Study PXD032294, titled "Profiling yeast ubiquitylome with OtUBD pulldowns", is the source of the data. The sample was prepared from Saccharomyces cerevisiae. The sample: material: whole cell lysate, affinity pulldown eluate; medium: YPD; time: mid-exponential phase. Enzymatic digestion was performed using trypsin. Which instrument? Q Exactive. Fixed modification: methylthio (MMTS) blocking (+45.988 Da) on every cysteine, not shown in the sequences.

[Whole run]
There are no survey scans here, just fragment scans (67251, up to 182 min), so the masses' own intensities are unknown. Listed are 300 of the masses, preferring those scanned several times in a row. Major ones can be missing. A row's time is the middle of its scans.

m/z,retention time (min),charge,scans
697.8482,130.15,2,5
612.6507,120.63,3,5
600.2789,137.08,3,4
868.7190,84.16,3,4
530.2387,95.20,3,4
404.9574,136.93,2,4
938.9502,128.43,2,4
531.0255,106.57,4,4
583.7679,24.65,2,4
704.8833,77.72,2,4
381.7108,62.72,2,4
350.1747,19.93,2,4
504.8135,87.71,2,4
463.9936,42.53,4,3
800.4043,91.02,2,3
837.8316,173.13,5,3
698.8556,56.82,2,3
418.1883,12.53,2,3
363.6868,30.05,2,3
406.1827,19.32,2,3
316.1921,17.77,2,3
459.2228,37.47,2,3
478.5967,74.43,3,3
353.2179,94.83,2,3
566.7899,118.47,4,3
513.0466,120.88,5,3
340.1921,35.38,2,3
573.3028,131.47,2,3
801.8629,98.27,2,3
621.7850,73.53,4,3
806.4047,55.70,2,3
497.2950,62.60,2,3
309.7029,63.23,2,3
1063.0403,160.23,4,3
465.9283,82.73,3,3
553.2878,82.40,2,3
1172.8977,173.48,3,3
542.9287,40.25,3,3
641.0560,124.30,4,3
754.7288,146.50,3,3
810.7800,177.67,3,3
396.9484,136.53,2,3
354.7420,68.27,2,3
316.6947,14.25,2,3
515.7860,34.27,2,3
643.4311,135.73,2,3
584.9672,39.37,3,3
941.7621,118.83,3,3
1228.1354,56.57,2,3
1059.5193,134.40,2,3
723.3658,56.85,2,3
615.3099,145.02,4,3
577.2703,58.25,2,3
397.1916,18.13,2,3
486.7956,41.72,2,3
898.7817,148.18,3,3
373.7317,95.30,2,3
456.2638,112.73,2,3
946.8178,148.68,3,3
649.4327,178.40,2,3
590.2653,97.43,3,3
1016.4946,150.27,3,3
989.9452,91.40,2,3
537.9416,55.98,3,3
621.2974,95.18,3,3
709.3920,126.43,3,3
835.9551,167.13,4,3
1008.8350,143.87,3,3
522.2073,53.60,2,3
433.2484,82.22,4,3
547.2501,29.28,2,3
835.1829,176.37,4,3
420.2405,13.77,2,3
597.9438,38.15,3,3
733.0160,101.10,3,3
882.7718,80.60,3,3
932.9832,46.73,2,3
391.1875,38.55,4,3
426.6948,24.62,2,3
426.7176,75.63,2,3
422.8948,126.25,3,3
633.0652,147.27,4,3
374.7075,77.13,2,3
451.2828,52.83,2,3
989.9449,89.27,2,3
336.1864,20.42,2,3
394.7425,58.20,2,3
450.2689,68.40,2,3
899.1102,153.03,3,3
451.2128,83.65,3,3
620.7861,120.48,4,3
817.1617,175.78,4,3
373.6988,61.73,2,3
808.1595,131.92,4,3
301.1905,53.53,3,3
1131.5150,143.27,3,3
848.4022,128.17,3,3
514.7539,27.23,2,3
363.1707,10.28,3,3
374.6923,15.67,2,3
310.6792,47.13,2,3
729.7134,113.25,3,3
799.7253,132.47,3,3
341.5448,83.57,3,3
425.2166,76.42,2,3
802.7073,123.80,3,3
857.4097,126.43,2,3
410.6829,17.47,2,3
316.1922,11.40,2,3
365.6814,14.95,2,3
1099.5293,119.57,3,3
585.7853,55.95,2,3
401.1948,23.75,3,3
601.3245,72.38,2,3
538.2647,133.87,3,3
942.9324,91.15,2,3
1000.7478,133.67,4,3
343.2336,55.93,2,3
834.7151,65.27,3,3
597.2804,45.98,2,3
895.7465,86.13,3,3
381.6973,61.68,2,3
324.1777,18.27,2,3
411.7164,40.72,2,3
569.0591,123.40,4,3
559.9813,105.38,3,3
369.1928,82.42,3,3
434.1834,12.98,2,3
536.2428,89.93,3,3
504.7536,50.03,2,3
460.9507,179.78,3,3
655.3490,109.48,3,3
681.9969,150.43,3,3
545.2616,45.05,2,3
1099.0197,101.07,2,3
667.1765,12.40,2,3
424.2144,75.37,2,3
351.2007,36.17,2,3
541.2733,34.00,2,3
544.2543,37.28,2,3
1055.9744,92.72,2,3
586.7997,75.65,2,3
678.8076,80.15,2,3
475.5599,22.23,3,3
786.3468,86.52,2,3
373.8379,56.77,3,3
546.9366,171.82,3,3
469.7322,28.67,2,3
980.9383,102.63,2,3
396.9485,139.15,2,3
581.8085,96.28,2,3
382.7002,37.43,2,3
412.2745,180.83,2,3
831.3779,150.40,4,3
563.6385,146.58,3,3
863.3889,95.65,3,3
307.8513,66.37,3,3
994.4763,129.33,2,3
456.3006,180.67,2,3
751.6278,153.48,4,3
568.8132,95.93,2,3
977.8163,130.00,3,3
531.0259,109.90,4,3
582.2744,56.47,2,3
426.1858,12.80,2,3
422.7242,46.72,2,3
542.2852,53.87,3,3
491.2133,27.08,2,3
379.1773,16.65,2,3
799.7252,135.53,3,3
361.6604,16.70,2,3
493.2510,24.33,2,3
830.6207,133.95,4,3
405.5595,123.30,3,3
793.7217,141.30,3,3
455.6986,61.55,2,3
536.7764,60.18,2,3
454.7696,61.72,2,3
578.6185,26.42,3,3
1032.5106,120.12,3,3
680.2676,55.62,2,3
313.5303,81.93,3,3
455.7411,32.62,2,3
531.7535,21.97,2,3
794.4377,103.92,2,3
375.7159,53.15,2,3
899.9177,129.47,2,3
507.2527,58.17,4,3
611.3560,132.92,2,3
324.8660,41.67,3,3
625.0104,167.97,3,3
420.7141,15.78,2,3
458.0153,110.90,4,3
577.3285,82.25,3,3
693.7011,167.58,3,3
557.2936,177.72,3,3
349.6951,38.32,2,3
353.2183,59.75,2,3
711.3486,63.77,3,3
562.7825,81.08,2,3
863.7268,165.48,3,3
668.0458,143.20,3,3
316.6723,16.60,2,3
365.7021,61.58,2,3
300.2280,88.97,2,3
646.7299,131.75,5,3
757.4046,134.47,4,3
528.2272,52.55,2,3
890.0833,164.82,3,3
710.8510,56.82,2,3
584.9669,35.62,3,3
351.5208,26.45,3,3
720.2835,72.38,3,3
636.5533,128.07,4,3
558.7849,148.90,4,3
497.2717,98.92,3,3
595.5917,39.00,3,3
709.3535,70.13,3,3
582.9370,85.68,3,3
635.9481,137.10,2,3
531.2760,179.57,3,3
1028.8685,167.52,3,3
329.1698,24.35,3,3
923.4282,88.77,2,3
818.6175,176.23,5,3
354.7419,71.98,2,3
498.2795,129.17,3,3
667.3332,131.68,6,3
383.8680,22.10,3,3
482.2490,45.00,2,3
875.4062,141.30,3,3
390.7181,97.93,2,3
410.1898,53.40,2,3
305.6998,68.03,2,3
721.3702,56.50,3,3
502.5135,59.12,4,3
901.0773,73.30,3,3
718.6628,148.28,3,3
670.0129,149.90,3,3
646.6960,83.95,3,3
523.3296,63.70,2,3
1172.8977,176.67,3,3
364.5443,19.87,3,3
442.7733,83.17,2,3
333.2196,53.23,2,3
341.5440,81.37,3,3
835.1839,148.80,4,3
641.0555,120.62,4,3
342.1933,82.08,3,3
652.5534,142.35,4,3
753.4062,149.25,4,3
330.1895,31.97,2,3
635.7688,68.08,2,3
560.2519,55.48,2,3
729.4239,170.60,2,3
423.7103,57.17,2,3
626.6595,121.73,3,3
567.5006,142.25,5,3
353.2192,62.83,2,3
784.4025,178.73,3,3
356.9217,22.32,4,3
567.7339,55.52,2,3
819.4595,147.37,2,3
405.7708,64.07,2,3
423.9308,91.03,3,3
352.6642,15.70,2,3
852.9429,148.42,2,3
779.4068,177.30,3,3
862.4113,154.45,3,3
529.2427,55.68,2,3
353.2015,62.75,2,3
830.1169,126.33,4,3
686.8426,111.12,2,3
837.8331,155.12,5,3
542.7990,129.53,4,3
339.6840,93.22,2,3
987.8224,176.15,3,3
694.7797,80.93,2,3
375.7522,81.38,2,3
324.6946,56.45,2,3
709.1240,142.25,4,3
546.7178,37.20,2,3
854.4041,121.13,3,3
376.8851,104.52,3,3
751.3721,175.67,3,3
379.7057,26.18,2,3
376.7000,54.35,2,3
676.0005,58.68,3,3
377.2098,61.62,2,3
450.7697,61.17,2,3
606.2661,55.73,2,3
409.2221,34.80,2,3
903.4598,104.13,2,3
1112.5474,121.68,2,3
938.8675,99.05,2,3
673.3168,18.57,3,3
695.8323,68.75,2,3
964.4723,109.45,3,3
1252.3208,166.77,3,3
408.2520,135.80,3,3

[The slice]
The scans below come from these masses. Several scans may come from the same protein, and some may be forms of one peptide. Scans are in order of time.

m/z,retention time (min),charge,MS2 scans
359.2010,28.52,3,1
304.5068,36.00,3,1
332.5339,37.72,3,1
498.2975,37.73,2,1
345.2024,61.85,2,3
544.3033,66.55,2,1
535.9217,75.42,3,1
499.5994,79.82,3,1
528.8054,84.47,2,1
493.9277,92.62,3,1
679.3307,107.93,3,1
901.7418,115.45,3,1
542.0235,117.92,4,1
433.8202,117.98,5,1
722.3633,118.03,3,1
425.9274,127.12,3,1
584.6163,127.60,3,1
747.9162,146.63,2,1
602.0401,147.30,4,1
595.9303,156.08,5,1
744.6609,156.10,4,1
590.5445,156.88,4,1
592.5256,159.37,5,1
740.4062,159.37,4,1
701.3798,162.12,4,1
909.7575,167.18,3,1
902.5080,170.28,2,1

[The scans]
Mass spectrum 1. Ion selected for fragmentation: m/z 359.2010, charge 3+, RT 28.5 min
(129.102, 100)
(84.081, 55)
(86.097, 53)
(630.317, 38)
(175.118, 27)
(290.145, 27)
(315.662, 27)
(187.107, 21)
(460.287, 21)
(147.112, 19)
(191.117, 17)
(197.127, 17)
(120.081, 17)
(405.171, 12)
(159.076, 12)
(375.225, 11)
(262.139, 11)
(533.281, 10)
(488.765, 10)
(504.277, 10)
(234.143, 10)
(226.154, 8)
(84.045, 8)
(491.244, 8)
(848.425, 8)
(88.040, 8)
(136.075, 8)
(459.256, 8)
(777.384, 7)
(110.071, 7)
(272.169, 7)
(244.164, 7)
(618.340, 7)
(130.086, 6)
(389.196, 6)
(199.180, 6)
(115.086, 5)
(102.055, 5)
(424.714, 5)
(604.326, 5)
Sequence: VKAFPKDDR [confident, 99%]
Protein: Large ribosomal subunit protein uL3 (RPL3, P14126)
Annotated peaks:
immonium K-NH3: 84.081
immonium D: 88.040
immonium F: 120.081
y1: 175.118
b5²⁺: 272.169
y2: 290.145
y5²⁺: 315.662
y6²⁺: 389.196
y3: 405.171
y7²⁺: 424.714
y8²⁺: 488.765
y5: 630.317
y6: 777.384
y7: 848.425

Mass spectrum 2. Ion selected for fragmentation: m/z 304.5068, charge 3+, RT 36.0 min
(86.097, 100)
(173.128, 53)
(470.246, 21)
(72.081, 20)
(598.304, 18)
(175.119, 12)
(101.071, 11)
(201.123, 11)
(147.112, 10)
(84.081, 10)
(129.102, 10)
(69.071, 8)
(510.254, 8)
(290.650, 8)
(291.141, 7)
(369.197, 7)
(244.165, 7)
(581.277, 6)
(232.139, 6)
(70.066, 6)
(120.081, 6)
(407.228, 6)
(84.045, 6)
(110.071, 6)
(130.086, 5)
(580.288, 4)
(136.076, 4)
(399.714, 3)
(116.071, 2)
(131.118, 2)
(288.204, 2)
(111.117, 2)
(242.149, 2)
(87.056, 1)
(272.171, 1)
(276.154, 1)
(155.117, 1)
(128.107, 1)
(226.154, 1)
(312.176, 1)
Sequence: ISLQTHGR [confident, 99%]
Protein: Protein kinase C-like 1 (PKC1, P24583)
Annotated peaks:
immonium Q-NH3: 84.045
immonium L/I: 86.097
immonium Q: 101.071
immonium H: 110.071
a2: 173.128
y1: 175.119
b2: 201.123
y2: 232.139
internal LQ: 242.149
y5-H2O²⁺: 290.650
y5-NH3²⁺: 291.141
y3: 369.197
y7²⁺: 399.714
y4: 470.246
y5-H2O: 580.288
y5-NH3: 581.277
y5: 598.304

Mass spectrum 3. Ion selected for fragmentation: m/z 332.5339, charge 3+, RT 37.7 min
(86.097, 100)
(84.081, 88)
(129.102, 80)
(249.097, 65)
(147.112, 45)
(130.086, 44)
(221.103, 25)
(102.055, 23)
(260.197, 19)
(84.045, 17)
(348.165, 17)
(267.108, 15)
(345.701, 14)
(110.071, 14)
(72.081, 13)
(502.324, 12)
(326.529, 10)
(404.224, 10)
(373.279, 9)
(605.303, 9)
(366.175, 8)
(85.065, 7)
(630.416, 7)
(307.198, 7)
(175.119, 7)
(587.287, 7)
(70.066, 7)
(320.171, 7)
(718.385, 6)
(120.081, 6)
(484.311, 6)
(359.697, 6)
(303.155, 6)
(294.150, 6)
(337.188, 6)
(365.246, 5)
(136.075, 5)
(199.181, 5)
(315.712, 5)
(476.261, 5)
Sequence: EHVKELLK [confident, 99%]
Protein: Large ribosomal subunit protein uL1A (RPL1A, P0CX43)
Annotated peaks:
immonium V: 72.081
immonium E-H2O: 84.045
immonium K-NH3: 84.081
immonium L/I: 86.097
a1: 102.055
immonium H: 110.071
y1-H2O: 129.102
y1-NH3: 130.086
y1: 147.112
b2-H2O: 249.097
y2: 260.197
b2: 267.108
b5-H2O²⁺: 303.155
y5-NH3²⁺: 307.198
y5²⁺: 315.712
precursor-H2O³⁺: 326.529
b3-H2O: 348.165
b6-H2O²⁺: 359.697
y6²⁺: 365.246
b3: 366.175
y3: 373.279
b4-H2O: 476.261
y4-H2O: 484.311
y4: 502.324
b5-H2O: 605.303
y5: 630.416
b6-H2O: 718.385

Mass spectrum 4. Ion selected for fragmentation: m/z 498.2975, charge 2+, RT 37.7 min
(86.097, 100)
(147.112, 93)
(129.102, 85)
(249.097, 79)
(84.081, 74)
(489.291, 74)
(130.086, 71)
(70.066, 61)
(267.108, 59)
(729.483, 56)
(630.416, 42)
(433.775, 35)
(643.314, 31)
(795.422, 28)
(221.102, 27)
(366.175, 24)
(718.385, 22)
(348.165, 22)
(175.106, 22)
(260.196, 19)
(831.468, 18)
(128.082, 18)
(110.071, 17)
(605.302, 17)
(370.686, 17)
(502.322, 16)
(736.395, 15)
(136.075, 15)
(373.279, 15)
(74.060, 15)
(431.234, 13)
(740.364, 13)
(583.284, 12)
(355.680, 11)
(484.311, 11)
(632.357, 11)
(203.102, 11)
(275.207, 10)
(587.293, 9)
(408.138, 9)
The same neutral mass as scan 3, in a different charge state and at about the same time. Shared peaks include that scan's b2, b3, y1, y2, y3, y4 and y5.
Sequence: EHVKELLK [confident, 99%]
Protein: Large ribosomal subunit protein uL1A (RPL1A, P0CX43)
Annotated peaks:
immonium K-NH3: 84.081
immonium L/I: 86.097
immonium H: 110.071
y1-H2O: 129.102
y1-NH3: 130.086
y1: 147.112
b2-H2O: 249.097
y2: 260.196
b2: 267.108
b3-H2O: 348.165
b3: 366.175
y3: 373.279
y7²⁺: 433.775
y4-H2O: 484.311
precursor-H2O²⁺: 489.291
y4: 502.322
b5-H2O: 605.302
y5: 630.416
b6-H2O: 718.385
y6: 729.483
b6: 736.395
b7-H2O: 831.468

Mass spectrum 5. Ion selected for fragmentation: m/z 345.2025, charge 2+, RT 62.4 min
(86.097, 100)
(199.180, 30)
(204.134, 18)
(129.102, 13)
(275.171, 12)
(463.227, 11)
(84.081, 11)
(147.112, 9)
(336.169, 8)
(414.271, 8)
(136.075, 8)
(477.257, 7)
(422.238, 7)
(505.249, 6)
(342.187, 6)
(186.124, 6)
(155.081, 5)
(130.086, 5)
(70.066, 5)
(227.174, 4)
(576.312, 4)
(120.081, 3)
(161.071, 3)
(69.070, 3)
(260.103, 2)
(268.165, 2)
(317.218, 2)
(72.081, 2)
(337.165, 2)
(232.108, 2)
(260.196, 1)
Sequence: GPIFGAK [tentative, 45%]
Protein: Putative uncharacterized protein YDR417C (YDR417C, P87267) (or a close relative), if the peptide is right
Annotated peaks:
immonium P: 70.066
immonium K-NH3: 84.081
immonium L/I: 86.097
immonium F: 120.081
y1-H2O: 129.102
y1-NH3: 130.086
y1: 147.112
b2: 155.081
b3: 268.165
y3: 275.171
y4: 422.238
Looks chimeric with: RGQYIPGLK (3+, m/z 344.54): y2 260.196, y3 317.218, b3 342.187, y4 414.271, b4 505.249

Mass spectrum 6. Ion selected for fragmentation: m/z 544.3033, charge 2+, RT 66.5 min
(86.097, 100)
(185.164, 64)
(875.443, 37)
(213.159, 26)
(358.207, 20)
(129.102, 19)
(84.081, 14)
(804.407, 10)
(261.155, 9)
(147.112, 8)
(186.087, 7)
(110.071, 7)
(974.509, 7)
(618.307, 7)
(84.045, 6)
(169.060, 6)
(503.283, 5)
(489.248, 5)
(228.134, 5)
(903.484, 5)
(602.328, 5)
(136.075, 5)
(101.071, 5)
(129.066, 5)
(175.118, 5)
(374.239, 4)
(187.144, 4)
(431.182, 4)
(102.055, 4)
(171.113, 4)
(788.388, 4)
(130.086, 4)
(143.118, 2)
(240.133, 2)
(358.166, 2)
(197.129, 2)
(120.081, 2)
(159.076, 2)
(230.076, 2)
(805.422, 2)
Sequence: IVASVDELNK [confident, 99%]
Protein: AP-3 complex subunit sigma (APS3, P47064)
Annotated peaks:
immonium E-H2O: 84.045
immonium K-NH3: 84.081
immonium L/I: 86.097
immonium E: 102.055
y1-H2O: 129.102
y1-NH3: 130.086
internal VA-CO: 143.118
y1: 147.112
internal AS: 159.076
internal VA: 171.113
a2: 185.164
b2: 213.159
internal LN: 228.134
y2: 261.155
y3: 374.239
y4: 503.283
y5: 618.307
y7: 804.407
y8: 875.443
y9: 974.509

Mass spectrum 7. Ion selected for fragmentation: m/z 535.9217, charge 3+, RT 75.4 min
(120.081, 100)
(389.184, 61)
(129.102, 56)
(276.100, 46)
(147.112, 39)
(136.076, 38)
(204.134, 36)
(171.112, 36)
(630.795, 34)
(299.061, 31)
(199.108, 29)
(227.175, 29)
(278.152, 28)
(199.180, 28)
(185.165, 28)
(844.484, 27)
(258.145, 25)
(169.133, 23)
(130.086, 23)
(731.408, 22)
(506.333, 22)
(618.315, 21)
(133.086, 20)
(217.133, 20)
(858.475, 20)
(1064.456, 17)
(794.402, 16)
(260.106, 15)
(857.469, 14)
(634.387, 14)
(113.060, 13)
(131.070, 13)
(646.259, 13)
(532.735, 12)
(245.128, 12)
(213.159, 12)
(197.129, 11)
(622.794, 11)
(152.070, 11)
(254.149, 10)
Sequence: FPTPVSH(+15.99)NDDLYGK [doubtful, 35%]
Protein: Large ribosomal subunit protein uL1A (RPL1A, P0CX43), if the peptide is right
Annotated peaks:
immonium F: 120.081
y1-H2O: 129.102
y1-NH3: 130.086
immonium Y: 136.076
y1: 147.112
y2: 204.134
a2: 217.133
b2: 245.128
y9²⁺: 532.735
y11²⁺: 630.795
y9: 1064.456

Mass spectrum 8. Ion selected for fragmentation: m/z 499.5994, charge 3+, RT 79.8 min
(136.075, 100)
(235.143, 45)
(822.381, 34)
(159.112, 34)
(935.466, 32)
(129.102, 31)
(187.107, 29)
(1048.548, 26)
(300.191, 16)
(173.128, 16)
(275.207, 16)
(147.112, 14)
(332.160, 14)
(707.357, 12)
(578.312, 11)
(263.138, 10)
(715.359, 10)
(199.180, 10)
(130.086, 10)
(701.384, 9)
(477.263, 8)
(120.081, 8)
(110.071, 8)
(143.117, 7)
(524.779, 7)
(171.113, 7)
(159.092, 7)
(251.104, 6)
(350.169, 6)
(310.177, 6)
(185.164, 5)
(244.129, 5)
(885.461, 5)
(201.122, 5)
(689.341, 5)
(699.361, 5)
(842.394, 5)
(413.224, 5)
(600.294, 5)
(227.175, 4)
Sequence: VYSVLLDETSDKK [confident, 99%]
Protein: U3 small nucleolar RNA-associated protein 10 (UTP10, P42945)
Annotated peaks:
y1-H2O: 129.102
y1-NH3: 130.086
immonium Y: 136.075
y1: 147.112
y3-NH3²⁺: 187.107
internal LL-CO: 199.180
internal LL: 227.175
a2: 235.143
internal DK: 244.129
internal YS: 251.104
b2: 263.138
y2: 275.207
internal SVL: 300.191
b3-H2O: 332.160
b3: 350.169
y4: 477.263
y9²⁺: 524.779
y5: 578.312
y6-H2O: 689.341
y12²⁺: 699.361
y6: 707.357
y7: 822.381
y8: 935.466
y9: 1048.548

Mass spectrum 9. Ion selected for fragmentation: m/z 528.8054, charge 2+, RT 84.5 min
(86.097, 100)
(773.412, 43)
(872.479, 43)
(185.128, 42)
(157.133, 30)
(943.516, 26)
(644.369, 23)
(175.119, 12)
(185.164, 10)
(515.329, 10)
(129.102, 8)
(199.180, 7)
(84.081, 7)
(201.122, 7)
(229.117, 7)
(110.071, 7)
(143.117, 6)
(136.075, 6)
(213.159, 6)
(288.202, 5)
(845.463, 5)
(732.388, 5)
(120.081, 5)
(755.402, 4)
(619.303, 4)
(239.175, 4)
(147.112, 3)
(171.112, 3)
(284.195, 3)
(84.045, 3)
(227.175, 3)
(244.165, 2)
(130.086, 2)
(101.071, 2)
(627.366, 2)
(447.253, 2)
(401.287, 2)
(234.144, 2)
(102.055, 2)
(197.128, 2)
Sequence: IAVEENIIR [confident, 99%]
Protein: Protein kinase C-like 1 (PKC1, P24583)
Annotated peaks:
immonium E-H2O: 84.045
immonium L/I: 86.097
immonium E: 102.055
internal AV-CO: 143.117
a2: 157.133
internal AV: 171.112
y1: 175.119
b2: 185.128
internal II-CO: 199.180
internal VE-CO: 201.122
internal II: 227.175
internal VE: 229.117
b3: 284.195
y2: 288.202
y3: 401.287
y4: 515.329
y5: 644.369
y6-H2O: 755.402
y6: 773.412
y7: 872.479
y8: 943.516

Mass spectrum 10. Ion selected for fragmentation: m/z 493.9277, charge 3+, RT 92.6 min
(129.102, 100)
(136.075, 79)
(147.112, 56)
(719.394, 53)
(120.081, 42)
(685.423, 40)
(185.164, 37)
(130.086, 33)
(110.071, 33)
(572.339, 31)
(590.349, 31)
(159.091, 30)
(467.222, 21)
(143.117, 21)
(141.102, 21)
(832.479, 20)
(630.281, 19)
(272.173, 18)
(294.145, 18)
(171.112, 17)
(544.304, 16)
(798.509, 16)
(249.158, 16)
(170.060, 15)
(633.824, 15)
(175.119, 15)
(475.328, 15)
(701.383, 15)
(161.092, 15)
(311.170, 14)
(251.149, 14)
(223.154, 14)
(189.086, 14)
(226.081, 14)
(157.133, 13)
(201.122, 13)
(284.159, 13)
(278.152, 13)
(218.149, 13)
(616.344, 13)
Sequence: QNLEYLEDSLKK [fairly confident, 90%]
Protein: Protein kinase C-like 1 (PKC1, P24583)
Annotated peaks:
y1-H2O: 129.102
y1-NH3: 130.086
immonium Y: 136.075
y1: 147.112
b2-NH3: 226.081
b4-H2O: 467.222
y4: 475.328
y5-H2O: 572.339
y5: 590.349
b5-H2O: 630.281
y6-H2O: 701.383
y6: 719.394
y7: 832.479

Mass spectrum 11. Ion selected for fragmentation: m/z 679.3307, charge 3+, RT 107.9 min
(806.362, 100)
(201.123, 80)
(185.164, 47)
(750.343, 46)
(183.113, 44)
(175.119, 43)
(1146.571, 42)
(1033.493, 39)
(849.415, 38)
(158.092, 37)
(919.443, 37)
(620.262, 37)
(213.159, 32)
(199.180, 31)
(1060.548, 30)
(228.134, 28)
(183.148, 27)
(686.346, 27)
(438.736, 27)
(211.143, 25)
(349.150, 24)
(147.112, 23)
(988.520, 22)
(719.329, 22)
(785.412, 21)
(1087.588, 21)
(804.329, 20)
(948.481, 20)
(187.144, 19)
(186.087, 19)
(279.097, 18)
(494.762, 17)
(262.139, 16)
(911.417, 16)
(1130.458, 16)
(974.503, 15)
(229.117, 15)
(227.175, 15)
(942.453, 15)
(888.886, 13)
Sequence: NAYVQFDHPSDSVSILDK via the M+1 peak [leaning, 80%]
Protein: Uncharacterized protein YOR342C (YOR342C, Q12182), if the peptide is right
Annotated peaks:
y1: 147.112
a2: 158.092
b2: 186.087
y2: 262.139
b3: 349.150
y8²⁺: 438.736
y10: 1060.548

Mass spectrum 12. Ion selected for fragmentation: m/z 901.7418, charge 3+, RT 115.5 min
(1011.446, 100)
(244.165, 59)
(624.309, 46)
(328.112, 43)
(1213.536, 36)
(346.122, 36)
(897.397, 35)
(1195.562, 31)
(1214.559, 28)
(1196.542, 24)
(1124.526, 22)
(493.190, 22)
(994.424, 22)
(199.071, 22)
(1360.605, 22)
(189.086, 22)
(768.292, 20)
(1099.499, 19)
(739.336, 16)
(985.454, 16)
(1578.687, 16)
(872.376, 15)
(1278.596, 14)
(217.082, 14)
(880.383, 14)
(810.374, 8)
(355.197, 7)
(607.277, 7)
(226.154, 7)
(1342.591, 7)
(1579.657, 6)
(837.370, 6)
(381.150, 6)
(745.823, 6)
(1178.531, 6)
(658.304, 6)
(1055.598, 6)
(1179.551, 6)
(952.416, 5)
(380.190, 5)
Sequence: unassigned

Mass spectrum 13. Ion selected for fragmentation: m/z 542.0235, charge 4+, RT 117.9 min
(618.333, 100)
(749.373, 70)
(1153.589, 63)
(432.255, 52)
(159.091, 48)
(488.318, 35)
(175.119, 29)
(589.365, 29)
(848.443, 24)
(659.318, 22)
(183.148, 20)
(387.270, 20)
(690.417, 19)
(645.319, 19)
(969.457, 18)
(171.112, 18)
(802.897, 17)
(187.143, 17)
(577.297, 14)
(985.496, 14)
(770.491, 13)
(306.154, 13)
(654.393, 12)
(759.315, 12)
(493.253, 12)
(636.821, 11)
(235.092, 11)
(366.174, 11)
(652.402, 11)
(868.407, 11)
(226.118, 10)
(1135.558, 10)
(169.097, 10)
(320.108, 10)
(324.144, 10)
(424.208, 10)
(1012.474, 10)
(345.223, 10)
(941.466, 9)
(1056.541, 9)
Sequence: KVACIGAWHPAHVMWSVAR [confident, 99%]
Protein: Large ribosomal subunit protein uL3 (RPL3, P14126)
Annotated peaks:
immonium W: 159.091
internal PA: 169.097
internal VA: 171.112
y1: 175.119
internal HPA: 306.154
internal VAC: 320.108
internal WH: 324.144
y3: 345.223
y4: 432.255
y8²⁺: 493.253
y10²⁺: 577.297
y5: 618.333
y11-H2O²⁺: 636.821
b12²⁺: 659.318
y6: 749.373
y14²⁺: 802.897
y7: 848.443
y17²⁺: 969.457
y8: 985.496
b9: 1012.474
y9: 1056.541
y10: 1153.589

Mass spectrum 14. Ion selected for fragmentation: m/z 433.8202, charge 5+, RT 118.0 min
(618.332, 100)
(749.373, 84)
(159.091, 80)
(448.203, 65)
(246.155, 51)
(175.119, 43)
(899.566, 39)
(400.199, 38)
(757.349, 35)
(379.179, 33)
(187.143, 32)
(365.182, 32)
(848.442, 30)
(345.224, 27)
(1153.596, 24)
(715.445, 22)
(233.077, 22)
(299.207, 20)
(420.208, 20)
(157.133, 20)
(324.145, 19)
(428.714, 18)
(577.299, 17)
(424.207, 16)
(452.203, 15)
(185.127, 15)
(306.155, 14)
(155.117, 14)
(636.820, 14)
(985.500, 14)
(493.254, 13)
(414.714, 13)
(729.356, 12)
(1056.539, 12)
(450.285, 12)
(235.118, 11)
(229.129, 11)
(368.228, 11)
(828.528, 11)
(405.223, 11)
Same neutral mass as scan 13, in a different charge state and at about the same time. The peaks in common include that scan's y5, y6, y7, y8, y8²⁺, y9, y10 and y10²⁺.
Sequence: KVACIGAWHPAHVMWSVAR [confident, 99%]
Protein: Large ribosomal subunit protein uL3 (RPL3, P14126)
Annotated peaks:
immonium W: 159.091
y1: 175.119
y2-NH3: 229.129
internal HP: 235.118
y2: 246.155
b3: 299.207
internal HPA: 306.155
internal WH: 324.145
y3: 345.224
internal PAHV: 405.223
a4: 420.208
b4: 448.203
internal GAWH: 452.203
y8²⁺: 493.254
y10²⁺: 577.299
y5: 618.332
y11-H2O²⁺: 636.820
y6: 749.373
y7: 848.442
y8: 985.500
y9: 1056.539
y10: 1153.596

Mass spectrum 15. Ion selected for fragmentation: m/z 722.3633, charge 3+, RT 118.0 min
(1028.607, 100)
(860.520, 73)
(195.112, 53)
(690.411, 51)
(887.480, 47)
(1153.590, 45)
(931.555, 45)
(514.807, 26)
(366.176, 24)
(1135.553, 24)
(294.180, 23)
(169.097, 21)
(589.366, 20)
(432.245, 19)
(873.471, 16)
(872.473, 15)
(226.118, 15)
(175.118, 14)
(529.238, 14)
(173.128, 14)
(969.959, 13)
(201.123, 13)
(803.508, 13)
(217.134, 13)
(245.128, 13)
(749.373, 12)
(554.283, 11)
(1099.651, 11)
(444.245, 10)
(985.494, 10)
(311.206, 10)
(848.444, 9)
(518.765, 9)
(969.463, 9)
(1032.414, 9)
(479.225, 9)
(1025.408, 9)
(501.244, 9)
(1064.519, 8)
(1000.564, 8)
The same neutral mass as scan 13, at another charge and at about the same time. Shared peaks include scan 13's y1, y6, y7, y8, y10 and y17²⁺.
Sequence: KVACIGAWHPAHVMWSVAR [fairly confident, 90%]
Protein: Large ribosomal subunit protein uL3 (RPL3, P14126)
Annotated peaks:
y1: 175.118
y6: 749.373
y7: 848.444
y17²⁺: 969.463
y17²⁺ isotope: 969.959
y8: 985.494
y10: 1153.590
Looks chimeric with: IDHYKPFYAPAGLTTTLVR (3+, m/z 721.73): b3 366.176, b4 529.238, y5 589.366, y6 690.411, y8 860.520, y9 931.555, y10 1028.607, b8 1064.519, y11 1099.651, b9 1135.553

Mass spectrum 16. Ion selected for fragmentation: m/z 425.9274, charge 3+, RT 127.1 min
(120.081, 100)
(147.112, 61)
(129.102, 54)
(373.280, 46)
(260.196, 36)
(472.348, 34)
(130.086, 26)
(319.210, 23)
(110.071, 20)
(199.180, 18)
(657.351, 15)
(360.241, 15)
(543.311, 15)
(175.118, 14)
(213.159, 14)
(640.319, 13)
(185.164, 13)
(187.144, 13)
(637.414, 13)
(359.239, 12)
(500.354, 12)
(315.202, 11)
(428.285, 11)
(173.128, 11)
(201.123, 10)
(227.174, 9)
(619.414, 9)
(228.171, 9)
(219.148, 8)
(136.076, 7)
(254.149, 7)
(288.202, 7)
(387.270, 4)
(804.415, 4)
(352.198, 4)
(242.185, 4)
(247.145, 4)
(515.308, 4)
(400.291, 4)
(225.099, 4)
Sequence: KVSLDNFVLLK [confident, 99%]
Protein: Protein kinase C-like 1 (PKC1, P24583)
Annotated peaks:
immonium F: 120.081
y1-H2O: 129.102
y1-NH3: 130.086
y1: 147.112
internal SL-CO: 173.128
internal VL-CO: 185.164
y3²⁺: 187.144
internal LL-CO: 199.180
internal SL: 201.123
internal VL: 213.159
internal FV-CO: 219.148
internal LL: 227.174
b2: 228.171
y2-H2O: 242.185
internal FV: 247.145
y2: 260.196
b3: 315.202
y3: 373.280
a4: 400.291
b4: 428.285
y4: 472.348
b5: 543.311
y5: 619.414
b6: 657.351
b7: 804.415

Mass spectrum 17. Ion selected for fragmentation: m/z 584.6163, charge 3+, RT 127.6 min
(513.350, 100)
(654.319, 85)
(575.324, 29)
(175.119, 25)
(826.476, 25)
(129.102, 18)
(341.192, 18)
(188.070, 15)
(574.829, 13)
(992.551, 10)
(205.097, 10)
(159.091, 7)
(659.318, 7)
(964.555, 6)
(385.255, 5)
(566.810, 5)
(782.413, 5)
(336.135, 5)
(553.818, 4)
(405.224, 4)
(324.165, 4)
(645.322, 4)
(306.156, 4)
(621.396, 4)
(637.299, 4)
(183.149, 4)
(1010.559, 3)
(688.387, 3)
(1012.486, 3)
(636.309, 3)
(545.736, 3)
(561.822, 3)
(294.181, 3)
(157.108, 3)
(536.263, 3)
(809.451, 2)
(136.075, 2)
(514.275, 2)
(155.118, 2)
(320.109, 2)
Compared with scan 13, this peptide measures about 413.24 Da lighter. Recurring here: scan 13's b9 and b12²⁺. Shifted by that mass: that scan's y5 to 205.097 (y1 here), y6 to 336.135 (y2 here).
Sequence: KVACIGAWHPAHVMW [leaning, 75%]
Protein: Large ribosomal subunit protein uL3 (RPL3, P14126), if the peptide is right
Annotated peaks:
immonium W: 159.091
y1: 205.097
y2: 336.135
b12²⁺: 659.318
b9: 1012.486

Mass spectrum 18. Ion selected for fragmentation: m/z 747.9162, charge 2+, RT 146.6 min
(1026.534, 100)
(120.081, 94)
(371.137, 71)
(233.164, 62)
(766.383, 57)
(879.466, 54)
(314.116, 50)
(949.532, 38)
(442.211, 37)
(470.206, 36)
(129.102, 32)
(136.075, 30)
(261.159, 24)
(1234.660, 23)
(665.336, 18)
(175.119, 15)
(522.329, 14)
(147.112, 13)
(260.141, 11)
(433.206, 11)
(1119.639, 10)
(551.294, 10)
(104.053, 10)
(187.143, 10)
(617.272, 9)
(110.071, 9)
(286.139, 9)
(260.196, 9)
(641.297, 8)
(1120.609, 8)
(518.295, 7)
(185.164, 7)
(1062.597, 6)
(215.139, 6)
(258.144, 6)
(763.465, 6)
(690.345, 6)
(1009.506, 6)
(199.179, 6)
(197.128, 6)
Sequence: FLDGIGEQIYVLK [confident, 99%]
Protein: Vacuolar basic amino acid transporter VSB1 (VSB1, P53273)
Annotated peaks:
immonium F: 120.081
y1-H2O: 129.102
immonium Y: 136.075
y1: 147.112
a2: 233.164
y2: 260.196
b2: 261.159
internal LDG: 286.139
b4: 433.206
y4: 522.329
y6: 763.465
y8: 949.532
y10: 1119.639
y11: 1234.660

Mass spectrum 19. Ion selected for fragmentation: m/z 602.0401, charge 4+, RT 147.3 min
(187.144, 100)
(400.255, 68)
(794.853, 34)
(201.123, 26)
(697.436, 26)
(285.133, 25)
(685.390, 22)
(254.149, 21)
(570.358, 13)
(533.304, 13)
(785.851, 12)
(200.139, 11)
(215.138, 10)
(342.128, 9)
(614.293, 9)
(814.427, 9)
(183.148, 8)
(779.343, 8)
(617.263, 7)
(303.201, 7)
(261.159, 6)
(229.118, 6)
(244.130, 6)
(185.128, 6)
Sequence: FHTDIKPDECIVFEDGIPGVK [fairly confident, 90%]
Protein: Probable pseudouridine-5'-phosphatase YKL033W-A (YKL033W-A, Q86ZR7)
Annotated peaks:
internal PGV: 254.149
b2: 285.133
y3: 303.201
internal PDE: 342.128
y4: 400.255
y6: 570.358
b5: 614.293
y7: 685.390
y8: 814.427

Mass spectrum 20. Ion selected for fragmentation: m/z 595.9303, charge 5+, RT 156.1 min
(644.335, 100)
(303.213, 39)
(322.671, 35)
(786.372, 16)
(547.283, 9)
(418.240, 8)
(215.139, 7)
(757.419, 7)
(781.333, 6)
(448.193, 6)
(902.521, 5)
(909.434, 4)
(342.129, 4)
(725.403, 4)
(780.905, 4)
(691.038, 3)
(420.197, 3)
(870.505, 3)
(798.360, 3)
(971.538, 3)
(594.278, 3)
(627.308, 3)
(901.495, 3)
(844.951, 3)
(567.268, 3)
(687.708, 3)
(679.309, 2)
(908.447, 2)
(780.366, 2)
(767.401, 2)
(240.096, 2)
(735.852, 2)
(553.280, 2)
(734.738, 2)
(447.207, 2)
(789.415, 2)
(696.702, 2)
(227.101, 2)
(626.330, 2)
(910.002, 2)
Sequence: QQAHFWKPVLNLDKLWTLIPEDKR [fairly confident, 90%]
Protein: Large ribosomal subunit protein uL15 (RPL28, P02406)
Annotated peaks:
internal TL: 215.139
internal PE: 227.101
b2-NH3: 240.096
y2: 303.213
y5²⁺: 322.671
internal PED: 342.129
y3: 418.240
b4-H2O: 447.207
b4-NH3: 448.193
y4: 547.283
b9-NH3²⁺: 553.280
b5-H2O: 594.278
y5-H2O: 626.330
y5-NH3: 627.308
y5: 644.335
y6: 757.419
b13-NH3²⁺: 780.905
b6-NH3: 781.333
b13²⁺: 789.415
b6: 798.360
b14-NH3²⁺: 844.951
y7: 870.505
b15-NH3²⁺: 901.495
b7-H2O: 908.447
b7-NH3: 909.434
b15²⁺: 910.002

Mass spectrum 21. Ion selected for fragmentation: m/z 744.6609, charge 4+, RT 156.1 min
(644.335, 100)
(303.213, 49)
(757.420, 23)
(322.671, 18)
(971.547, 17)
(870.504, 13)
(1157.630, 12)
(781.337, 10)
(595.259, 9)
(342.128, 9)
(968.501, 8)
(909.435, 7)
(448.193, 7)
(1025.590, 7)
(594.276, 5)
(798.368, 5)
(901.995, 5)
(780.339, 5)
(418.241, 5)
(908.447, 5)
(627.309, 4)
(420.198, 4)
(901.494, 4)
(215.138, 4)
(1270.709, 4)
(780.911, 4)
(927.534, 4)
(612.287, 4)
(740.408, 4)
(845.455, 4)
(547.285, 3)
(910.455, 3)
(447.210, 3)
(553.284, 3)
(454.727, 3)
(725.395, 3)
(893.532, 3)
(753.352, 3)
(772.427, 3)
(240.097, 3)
Same neutral mass as scan 20, at another charge and at about the same time. Shared peaks include that scan's b6, y2, y3, y4, y5, y5²⁺, y6 and y7.
Sequence: QQAHFWKPVLNLDKLWTLIPEDKR [confident, 99%]
Protein: Large ribosomal subunit protein uL15 (RPL28, P02406)
Annotated peaks:
internal TL: 215.138
b2-NH3: 240.097
y2: 303.213
y5²⁺: 322.671
internal PED: 342.128
y3: 418.241
b4-H2O: 447.210
b4-NH3: 448.193
b7-H2O²⁺: 454.727
y4: 547.285
b9-NH3²⁺: 553.284
b5-H2O: 594.276
b5-NH3: 595.259
b5: 612.287
y5-NH3: 627.309
y5: 644.335
b18³⁺: 740.408
y6: 757.420
b6-NH3: 781.337
b6: 798.368
y7: 870.504
b15-NH3²⁺: 901.494
b15-NH3²⁺ isotope: 901.995
b7-H2O: 908.447
b7-NH3: 909.435
y15²⁺: 927.534
y8: 971.547
y17²⁺: 1025.590
y9: 1157.630
y10: 1270.709

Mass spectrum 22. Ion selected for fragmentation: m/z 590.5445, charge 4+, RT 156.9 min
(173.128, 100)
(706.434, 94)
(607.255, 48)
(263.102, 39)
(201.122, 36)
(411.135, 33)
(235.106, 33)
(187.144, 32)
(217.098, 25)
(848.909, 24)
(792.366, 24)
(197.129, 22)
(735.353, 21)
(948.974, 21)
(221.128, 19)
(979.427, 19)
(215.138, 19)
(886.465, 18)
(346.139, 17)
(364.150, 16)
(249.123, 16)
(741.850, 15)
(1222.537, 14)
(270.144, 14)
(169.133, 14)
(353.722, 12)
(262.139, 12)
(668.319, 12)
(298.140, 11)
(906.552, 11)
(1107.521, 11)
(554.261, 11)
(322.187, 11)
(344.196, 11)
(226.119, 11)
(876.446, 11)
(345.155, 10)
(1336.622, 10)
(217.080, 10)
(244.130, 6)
Sequence: FDTVSILTFLDKEDKPVCDK [confident, 99%]
Protein: U3 small nucleolar RNA-associated protein 10 (UTP10, P42945)
Annotated peaks:
internal PV-CO: 169.133
internal TV-CO: 173.128
internal LT-CO: 187.144
internal PV: 197.129
internal TV: 201.122
internal LT: 215.138
internal DT: 217.080
internal TF-CO: 221.128
a2: 235.106
y2-H2O: 244.130
internal TF: 249.123
y2: 262.139
b2: 263.102
b3-H2O: 346.139
b3: 364.150
y3: 411.135
y9²⁺: 554.261
y5: 607.255
y11²⁺: 668.319
y6: 735.353
y12²⁺: 741.850
y13²⁺: 792.366
y14²⁺: 848.909
y16²⁺: 948.974
y8: 979.427
y9: 1107.521
y10: 1222.537

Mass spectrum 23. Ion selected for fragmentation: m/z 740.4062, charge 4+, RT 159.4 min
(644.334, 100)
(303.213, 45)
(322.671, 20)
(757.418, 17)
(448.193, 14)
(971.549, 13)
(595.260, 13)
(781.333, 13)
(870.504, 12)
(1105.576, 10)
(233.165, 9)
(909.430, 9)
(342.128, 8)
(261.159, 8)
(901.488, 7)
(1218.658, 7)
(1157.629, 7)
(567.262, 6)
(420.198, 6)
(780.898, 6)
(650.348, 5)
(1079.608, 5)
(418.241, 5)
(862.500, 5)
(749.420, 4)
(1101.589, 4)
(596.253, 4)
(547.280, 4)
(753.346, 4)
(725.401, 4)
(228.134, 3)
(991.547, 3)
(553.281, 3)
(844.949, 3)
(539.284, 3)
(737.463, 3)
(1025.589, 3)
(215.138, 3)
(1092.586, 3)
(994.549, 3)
Compared with scan 21, the neutral mass is about 17.02 Da lighter. The peaks in common include scan 21's y4, y5, y5²⁺, y6, y7, y8, y9 and y17²⁺. Moved by the same mass: that scan's b5 to 595.260, b6 to 781.333.
Sequence: (-17.03)-QQAHFWKPVLNLDKLWTLIPEDKR [confident, 99%]
Protein: Large ribosomal subunit protein uL15 (RPL28, P02406)
Annotated peaks:
internal TL: 215.138
internal LN: 228.134
y2: 303.213
y5²⁺: 322.671
internal PED: 342.128
y3: 418.241
a4: 420.198
b4: 448.193
y4: 547.280
b9²⁺: 553.281
a5: 567.262
b5: 595.260
y5: 644.334
a6: 753.346
y6: 757.418
b13²⁺: 780.898
b6: 781.333
b14²⁺: 844.949
y7: 870.504
b15²⁺: 901.488
b7: 909.430
y8: 971.549
y17²⁺: 1025.589
b18-H2O²⁺: 1092.586
b18²⁺: 1101.589
y9: 1157.629

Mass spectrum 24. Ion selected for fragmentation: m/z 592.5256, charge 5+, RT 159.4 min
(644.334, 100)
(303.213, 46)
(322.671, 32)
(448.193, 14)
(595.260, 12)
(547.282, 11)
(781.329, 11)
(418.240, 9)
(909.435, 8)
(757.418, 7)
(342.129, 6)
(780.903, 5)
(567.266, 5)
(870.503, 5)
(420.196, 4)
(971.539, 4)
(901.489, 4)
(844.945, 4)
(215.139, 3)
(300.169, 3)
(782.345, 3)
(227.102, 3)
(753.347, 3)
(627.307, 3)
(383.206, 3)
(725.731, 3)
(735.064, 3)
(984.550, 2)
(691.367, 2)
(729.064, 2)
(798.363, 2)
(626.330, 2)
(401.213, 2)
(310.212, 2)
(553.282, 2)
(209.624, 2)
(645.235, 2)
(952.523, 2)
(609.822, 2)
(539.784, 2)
Same neutral mass as scan 23, at another charge and at about the same time. The peaks in common include that scan's b15²⁺, y2, y3, y4, y5, y5²⁺, y6 and y7.
Sequence: (-17.03)-QQAHFWKPVLNLDKLWTLIPEDKR [confident, 99%]
Protein: Large ribosomal subunit protein uL15 (RPL28, P02406)
Annotated peaks:
y3²⁺: 209.624
internal TL: 215.139
internal PE: 227.102
internal LW: 300.169
y2: 303.213
internal PVL: 310.212
y5²⁺: 322.671
internal PED: 342.129
y3-NH3: 401.213
y3: 418.240
a4: 420.196
b4: 448.193
y4: 547.282
b9²⁺: 553.282
a5: 567.266
b5: 595.260
b10²⁺: 609.822
y5-H2O: 626.330
y5-NH3: 627.307
y5: 644.334
y6: 757.418
b13²⁺: 780.903
b14²⁺: 844.945
y7: 870.503
b15²⁺: 901.489
b7: 909.435

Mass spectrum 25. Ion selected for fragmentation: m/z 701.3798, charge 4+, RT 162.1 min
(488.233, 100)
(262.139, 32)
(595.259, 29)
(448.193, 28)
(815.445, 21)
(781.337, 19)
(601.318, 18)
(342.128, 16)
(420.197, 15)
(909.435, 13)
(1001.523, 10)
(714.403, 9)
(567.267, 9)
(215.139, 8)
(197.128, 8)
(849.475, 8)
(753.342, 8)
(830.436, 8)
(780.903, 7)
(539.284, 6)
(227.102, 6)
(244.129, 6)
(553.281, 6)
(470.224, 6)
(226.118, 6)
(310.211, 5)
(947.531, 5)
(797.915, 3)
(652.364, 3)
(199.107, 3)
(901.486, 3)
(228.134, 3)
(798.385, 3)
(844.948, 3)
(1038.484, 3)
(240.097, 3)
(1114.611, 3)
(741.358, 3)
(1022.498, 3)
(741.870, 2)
Compared with scan 24, this peptide measures about 156.10 Da lighter. Recurring here: scan 24's b4, b5, b7, b9²⁺, b13²⁺, b14²⁺ and b15²⁺. Moved by the same mass: that scan's y3 to 262.139 (y2 here), y5 to 488.233 (y4 here), y6 to 601.318 (y5 here), y7 to 714.403 (y6 here).
Sequence: (-17.03)-QQAHFWKPVLNLDKLWTLIPEDK [confident, 99%]
Protein: Large ribosomal subunit protein uL15 (RPL28, P02406)
Annotated peaks:
internal PV: 197.128
internal PE-CO: 199.107
internal TL: 215.139
internal PE: 227.102
internal LN: 228.134
b2: 240.097
y2-H2O: 244.129
y2: 262.139
internal PVL: 310.211
internal PED: 342.128
a4: 420.197
b4: 448.193
y4-H2O: 470.224
y4: 488.233
b9²⁺: 553.281
a5: 567.267
b5: 595.259
y5: 601.318
internal PVLNLD: 652.364
y6: 714.403
a6: 753.342
b13²⁺: 780.903
b6: 781.337
y7: 815.445
b14²⁺: 844.948
y14²⁺: 849.475
b15²⁺: 901.486
b7: 909.435
y16²⁺: 947.531
y8: 1001.523
y9: 1114.611

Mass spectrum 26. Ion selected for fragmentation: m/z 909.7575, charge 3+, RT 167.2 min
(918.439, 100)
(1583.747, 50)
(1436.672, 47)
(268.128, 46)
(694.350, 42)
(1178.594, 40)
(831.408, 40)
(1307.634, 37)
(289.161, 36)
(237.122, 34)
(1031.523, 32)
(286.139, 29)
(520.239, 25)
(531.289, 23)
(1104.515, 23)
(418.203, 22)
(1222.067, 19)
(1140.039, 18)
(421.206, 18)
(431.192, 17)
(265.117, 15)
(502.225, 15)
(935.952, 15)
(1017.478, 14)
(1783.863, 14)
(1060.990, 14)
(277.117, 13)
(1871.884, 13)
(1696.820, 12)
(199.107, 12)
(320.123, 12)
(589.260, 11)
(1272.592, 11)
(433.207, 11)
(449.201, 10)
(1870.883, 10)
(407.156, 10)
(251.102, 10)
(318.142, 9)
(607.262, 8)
Sequence: SPTYASSYSSLFEEFISHYLENR [confident, 99%]
Protein: U3 small nucleolar RNA-associated protein 10 (UTP10, P42945)
Annotated peaks:
internal PT: 199.107
internal TY-CO: 237.122
internal SY: 251.102
internal TY: 265.117
b3-H2O: 268.128
internal FE: 277.117
b3: 286.139
y2: 289.161
y3: 418.203
a4: 421.206
b4-H2O: 431.192
internal PTYA: 433.207
b4: 449.201
b5-H2O: 502.225
b5: 520.239
y4: 531.289
b6-H2O: 589.260
y5: 694.350
y6: 831.408
y7: 918.439
y15²⁺: 935.952
y8: 1031.523
y17²⁺: 1060.990
y18²⁺: 1104.515
y19²⁺: 1140.039
y9: 1178.594
y10: 1307.634
y11: 1436.672
y12: 1583.747
y13: 1696.820
y14: 1783.863
y15: 1870.883
y15 isotope: 1871.884

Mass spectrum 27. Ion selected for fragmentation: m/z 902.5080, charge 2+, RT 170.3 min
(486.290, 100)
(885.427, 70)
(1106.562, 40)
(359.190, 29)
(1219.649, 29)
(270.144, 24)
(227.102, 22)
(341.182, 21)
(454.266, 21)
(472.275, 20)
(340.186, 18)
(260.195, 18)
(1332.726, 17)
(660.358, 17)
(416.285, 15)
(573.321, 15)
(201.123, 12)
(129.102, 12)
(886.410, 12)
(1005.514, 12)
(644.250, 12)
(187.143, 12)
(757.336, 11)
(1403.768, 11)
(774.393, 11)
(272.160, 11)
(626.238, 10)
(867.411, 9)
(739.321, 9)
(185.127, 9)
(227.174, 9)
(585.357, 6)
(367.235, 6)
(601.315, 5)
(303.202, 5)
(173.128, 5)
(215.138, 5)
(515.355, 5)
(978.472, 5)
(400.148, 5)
Sequence: ISSLALITNCVQVLGVK [confident, 99%]
Protein: U3 small nucleolar RNA-associated protein 10 (UTP10, P42945)
Annotated peaks:
y1-H2O: 129.102
a2: 173.128
b2: 201.123
b3-H2O: 270.144
internal SLA: 272.160
y3: 303.202
internal SSLA: 359.190
y4: 416.285
b5-H2O: 454.266
b5: 472.275
y5: 515.355
b6: 585.357
y9: 1005.514
y10: 1106.562
y11: 1219.649
y12: 1332.726
y13: 1403.768

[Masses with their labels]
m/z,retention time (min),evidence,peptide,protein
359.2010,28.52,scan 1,VKAFPKDDR,RPL3
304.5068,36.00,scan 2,ISLQTHGR,PKC1
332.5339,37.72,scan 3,EHVKELLK,RPL1A
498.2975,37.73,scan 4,EHVKELLK,RPL1A
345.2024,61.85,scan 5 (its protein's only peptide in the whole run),GPIFGAK (only a guess),"YDR417C (or a close relative), if the peptide is right (rests on one peptide)"
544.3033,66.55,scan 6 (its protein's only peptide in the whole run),IVASVDELNK,APS3 (rests on one peptide)
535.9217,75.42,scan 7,FPTPVSH(+15.99)NDDLYGK (only a guess),"RPL1A, if the peptide is right"
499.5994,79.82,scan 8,VYSVLLDETSDKK,UTP10
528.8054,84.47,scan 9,IAVEENIIR,PKC1
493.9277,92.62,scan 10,QNLEYLEDSLKK,PKC1
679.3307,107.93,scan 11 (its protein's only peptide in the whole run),NAYVQFDHPSDSVSILDK via the M+1 peak (uncertain),"YOR342C, if the peptide is right (rests on one peptide)"
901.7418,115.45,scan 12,unknown,-
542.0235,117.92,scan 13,KVACIGAWHPAHVMWSVAR,RPL3
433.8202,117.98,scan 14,KVACIGAWHPAHVMWSVAR,RPL3
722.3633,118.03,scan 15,KVACIGAWHPAHVMWSVAR,RPL3
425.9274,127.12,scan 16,KVSLDNFVLLK,PKC1
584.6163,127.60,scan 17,KVACIGAWHPAHVMW (uncertain),"RPL3, if the peptide is right"
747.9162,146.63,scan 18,FLDGIGEQIYVLK,VSB1
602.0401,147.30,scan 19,FHTDIKPDECIVFEDGIPGVK,YKL033W-A
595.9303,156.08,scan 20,QQAHFWKPVLNLDKLWTLIPEDKR,RPL28
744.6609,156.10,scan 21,QQAHFWKPVLNLDKLWTLIPEDKR,RPL28
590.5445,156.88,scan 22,FDTVSILTFLDKEDKPVCDK,UTP10
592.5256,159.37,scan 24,(-17.03)-QQAHFWKPVLNLDKLWTLIPEDKR,RPL28
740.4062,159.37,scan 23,(-17.03)-QQAHFWKPVLNLDKLWTLIPEDKR,RPL28
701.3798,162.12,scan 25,(-17.03)-QQAHFWKPVLNLDKLWTLIPEDK,RPL28
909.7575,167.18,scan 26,SPTYASSYSSLFEEFISHYLENR,UTP10
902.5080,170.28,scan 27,ISSLALITNCVQVLGVK,UTP10

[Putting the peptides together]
- Scans 1, 13, 14 and 15: 2 peptides of Large ribosomal subunit protein uL3 (RPL3, P14126). These scans cover residues 29-37 and 248-266 of its 387 residues. Scan 17 may belong here too.
- Scans 2, 9, 10 and 16: 4 peptides of Protein kinase C-like 1 (PKC1, P24583). These scans cover residues 14-22, 49-60, 622-629 and 818-828 of its 1151 residues.
- Scans 8, 22, 26 and 27: 4 peptides of U3 small nucleolar RNA-associated protein 10 (UTP10, P42945). These scans cover residues 327-346, 677-699, 1162-1174 and 1349-1365 of its 1769 residues.
- Scans 20, 21, 23, 24 and 25: 2 peptides of Large ribosomal subunit protein uL15 (RPL28, P02406). These scans cover residues 64-87 of its 149 residues.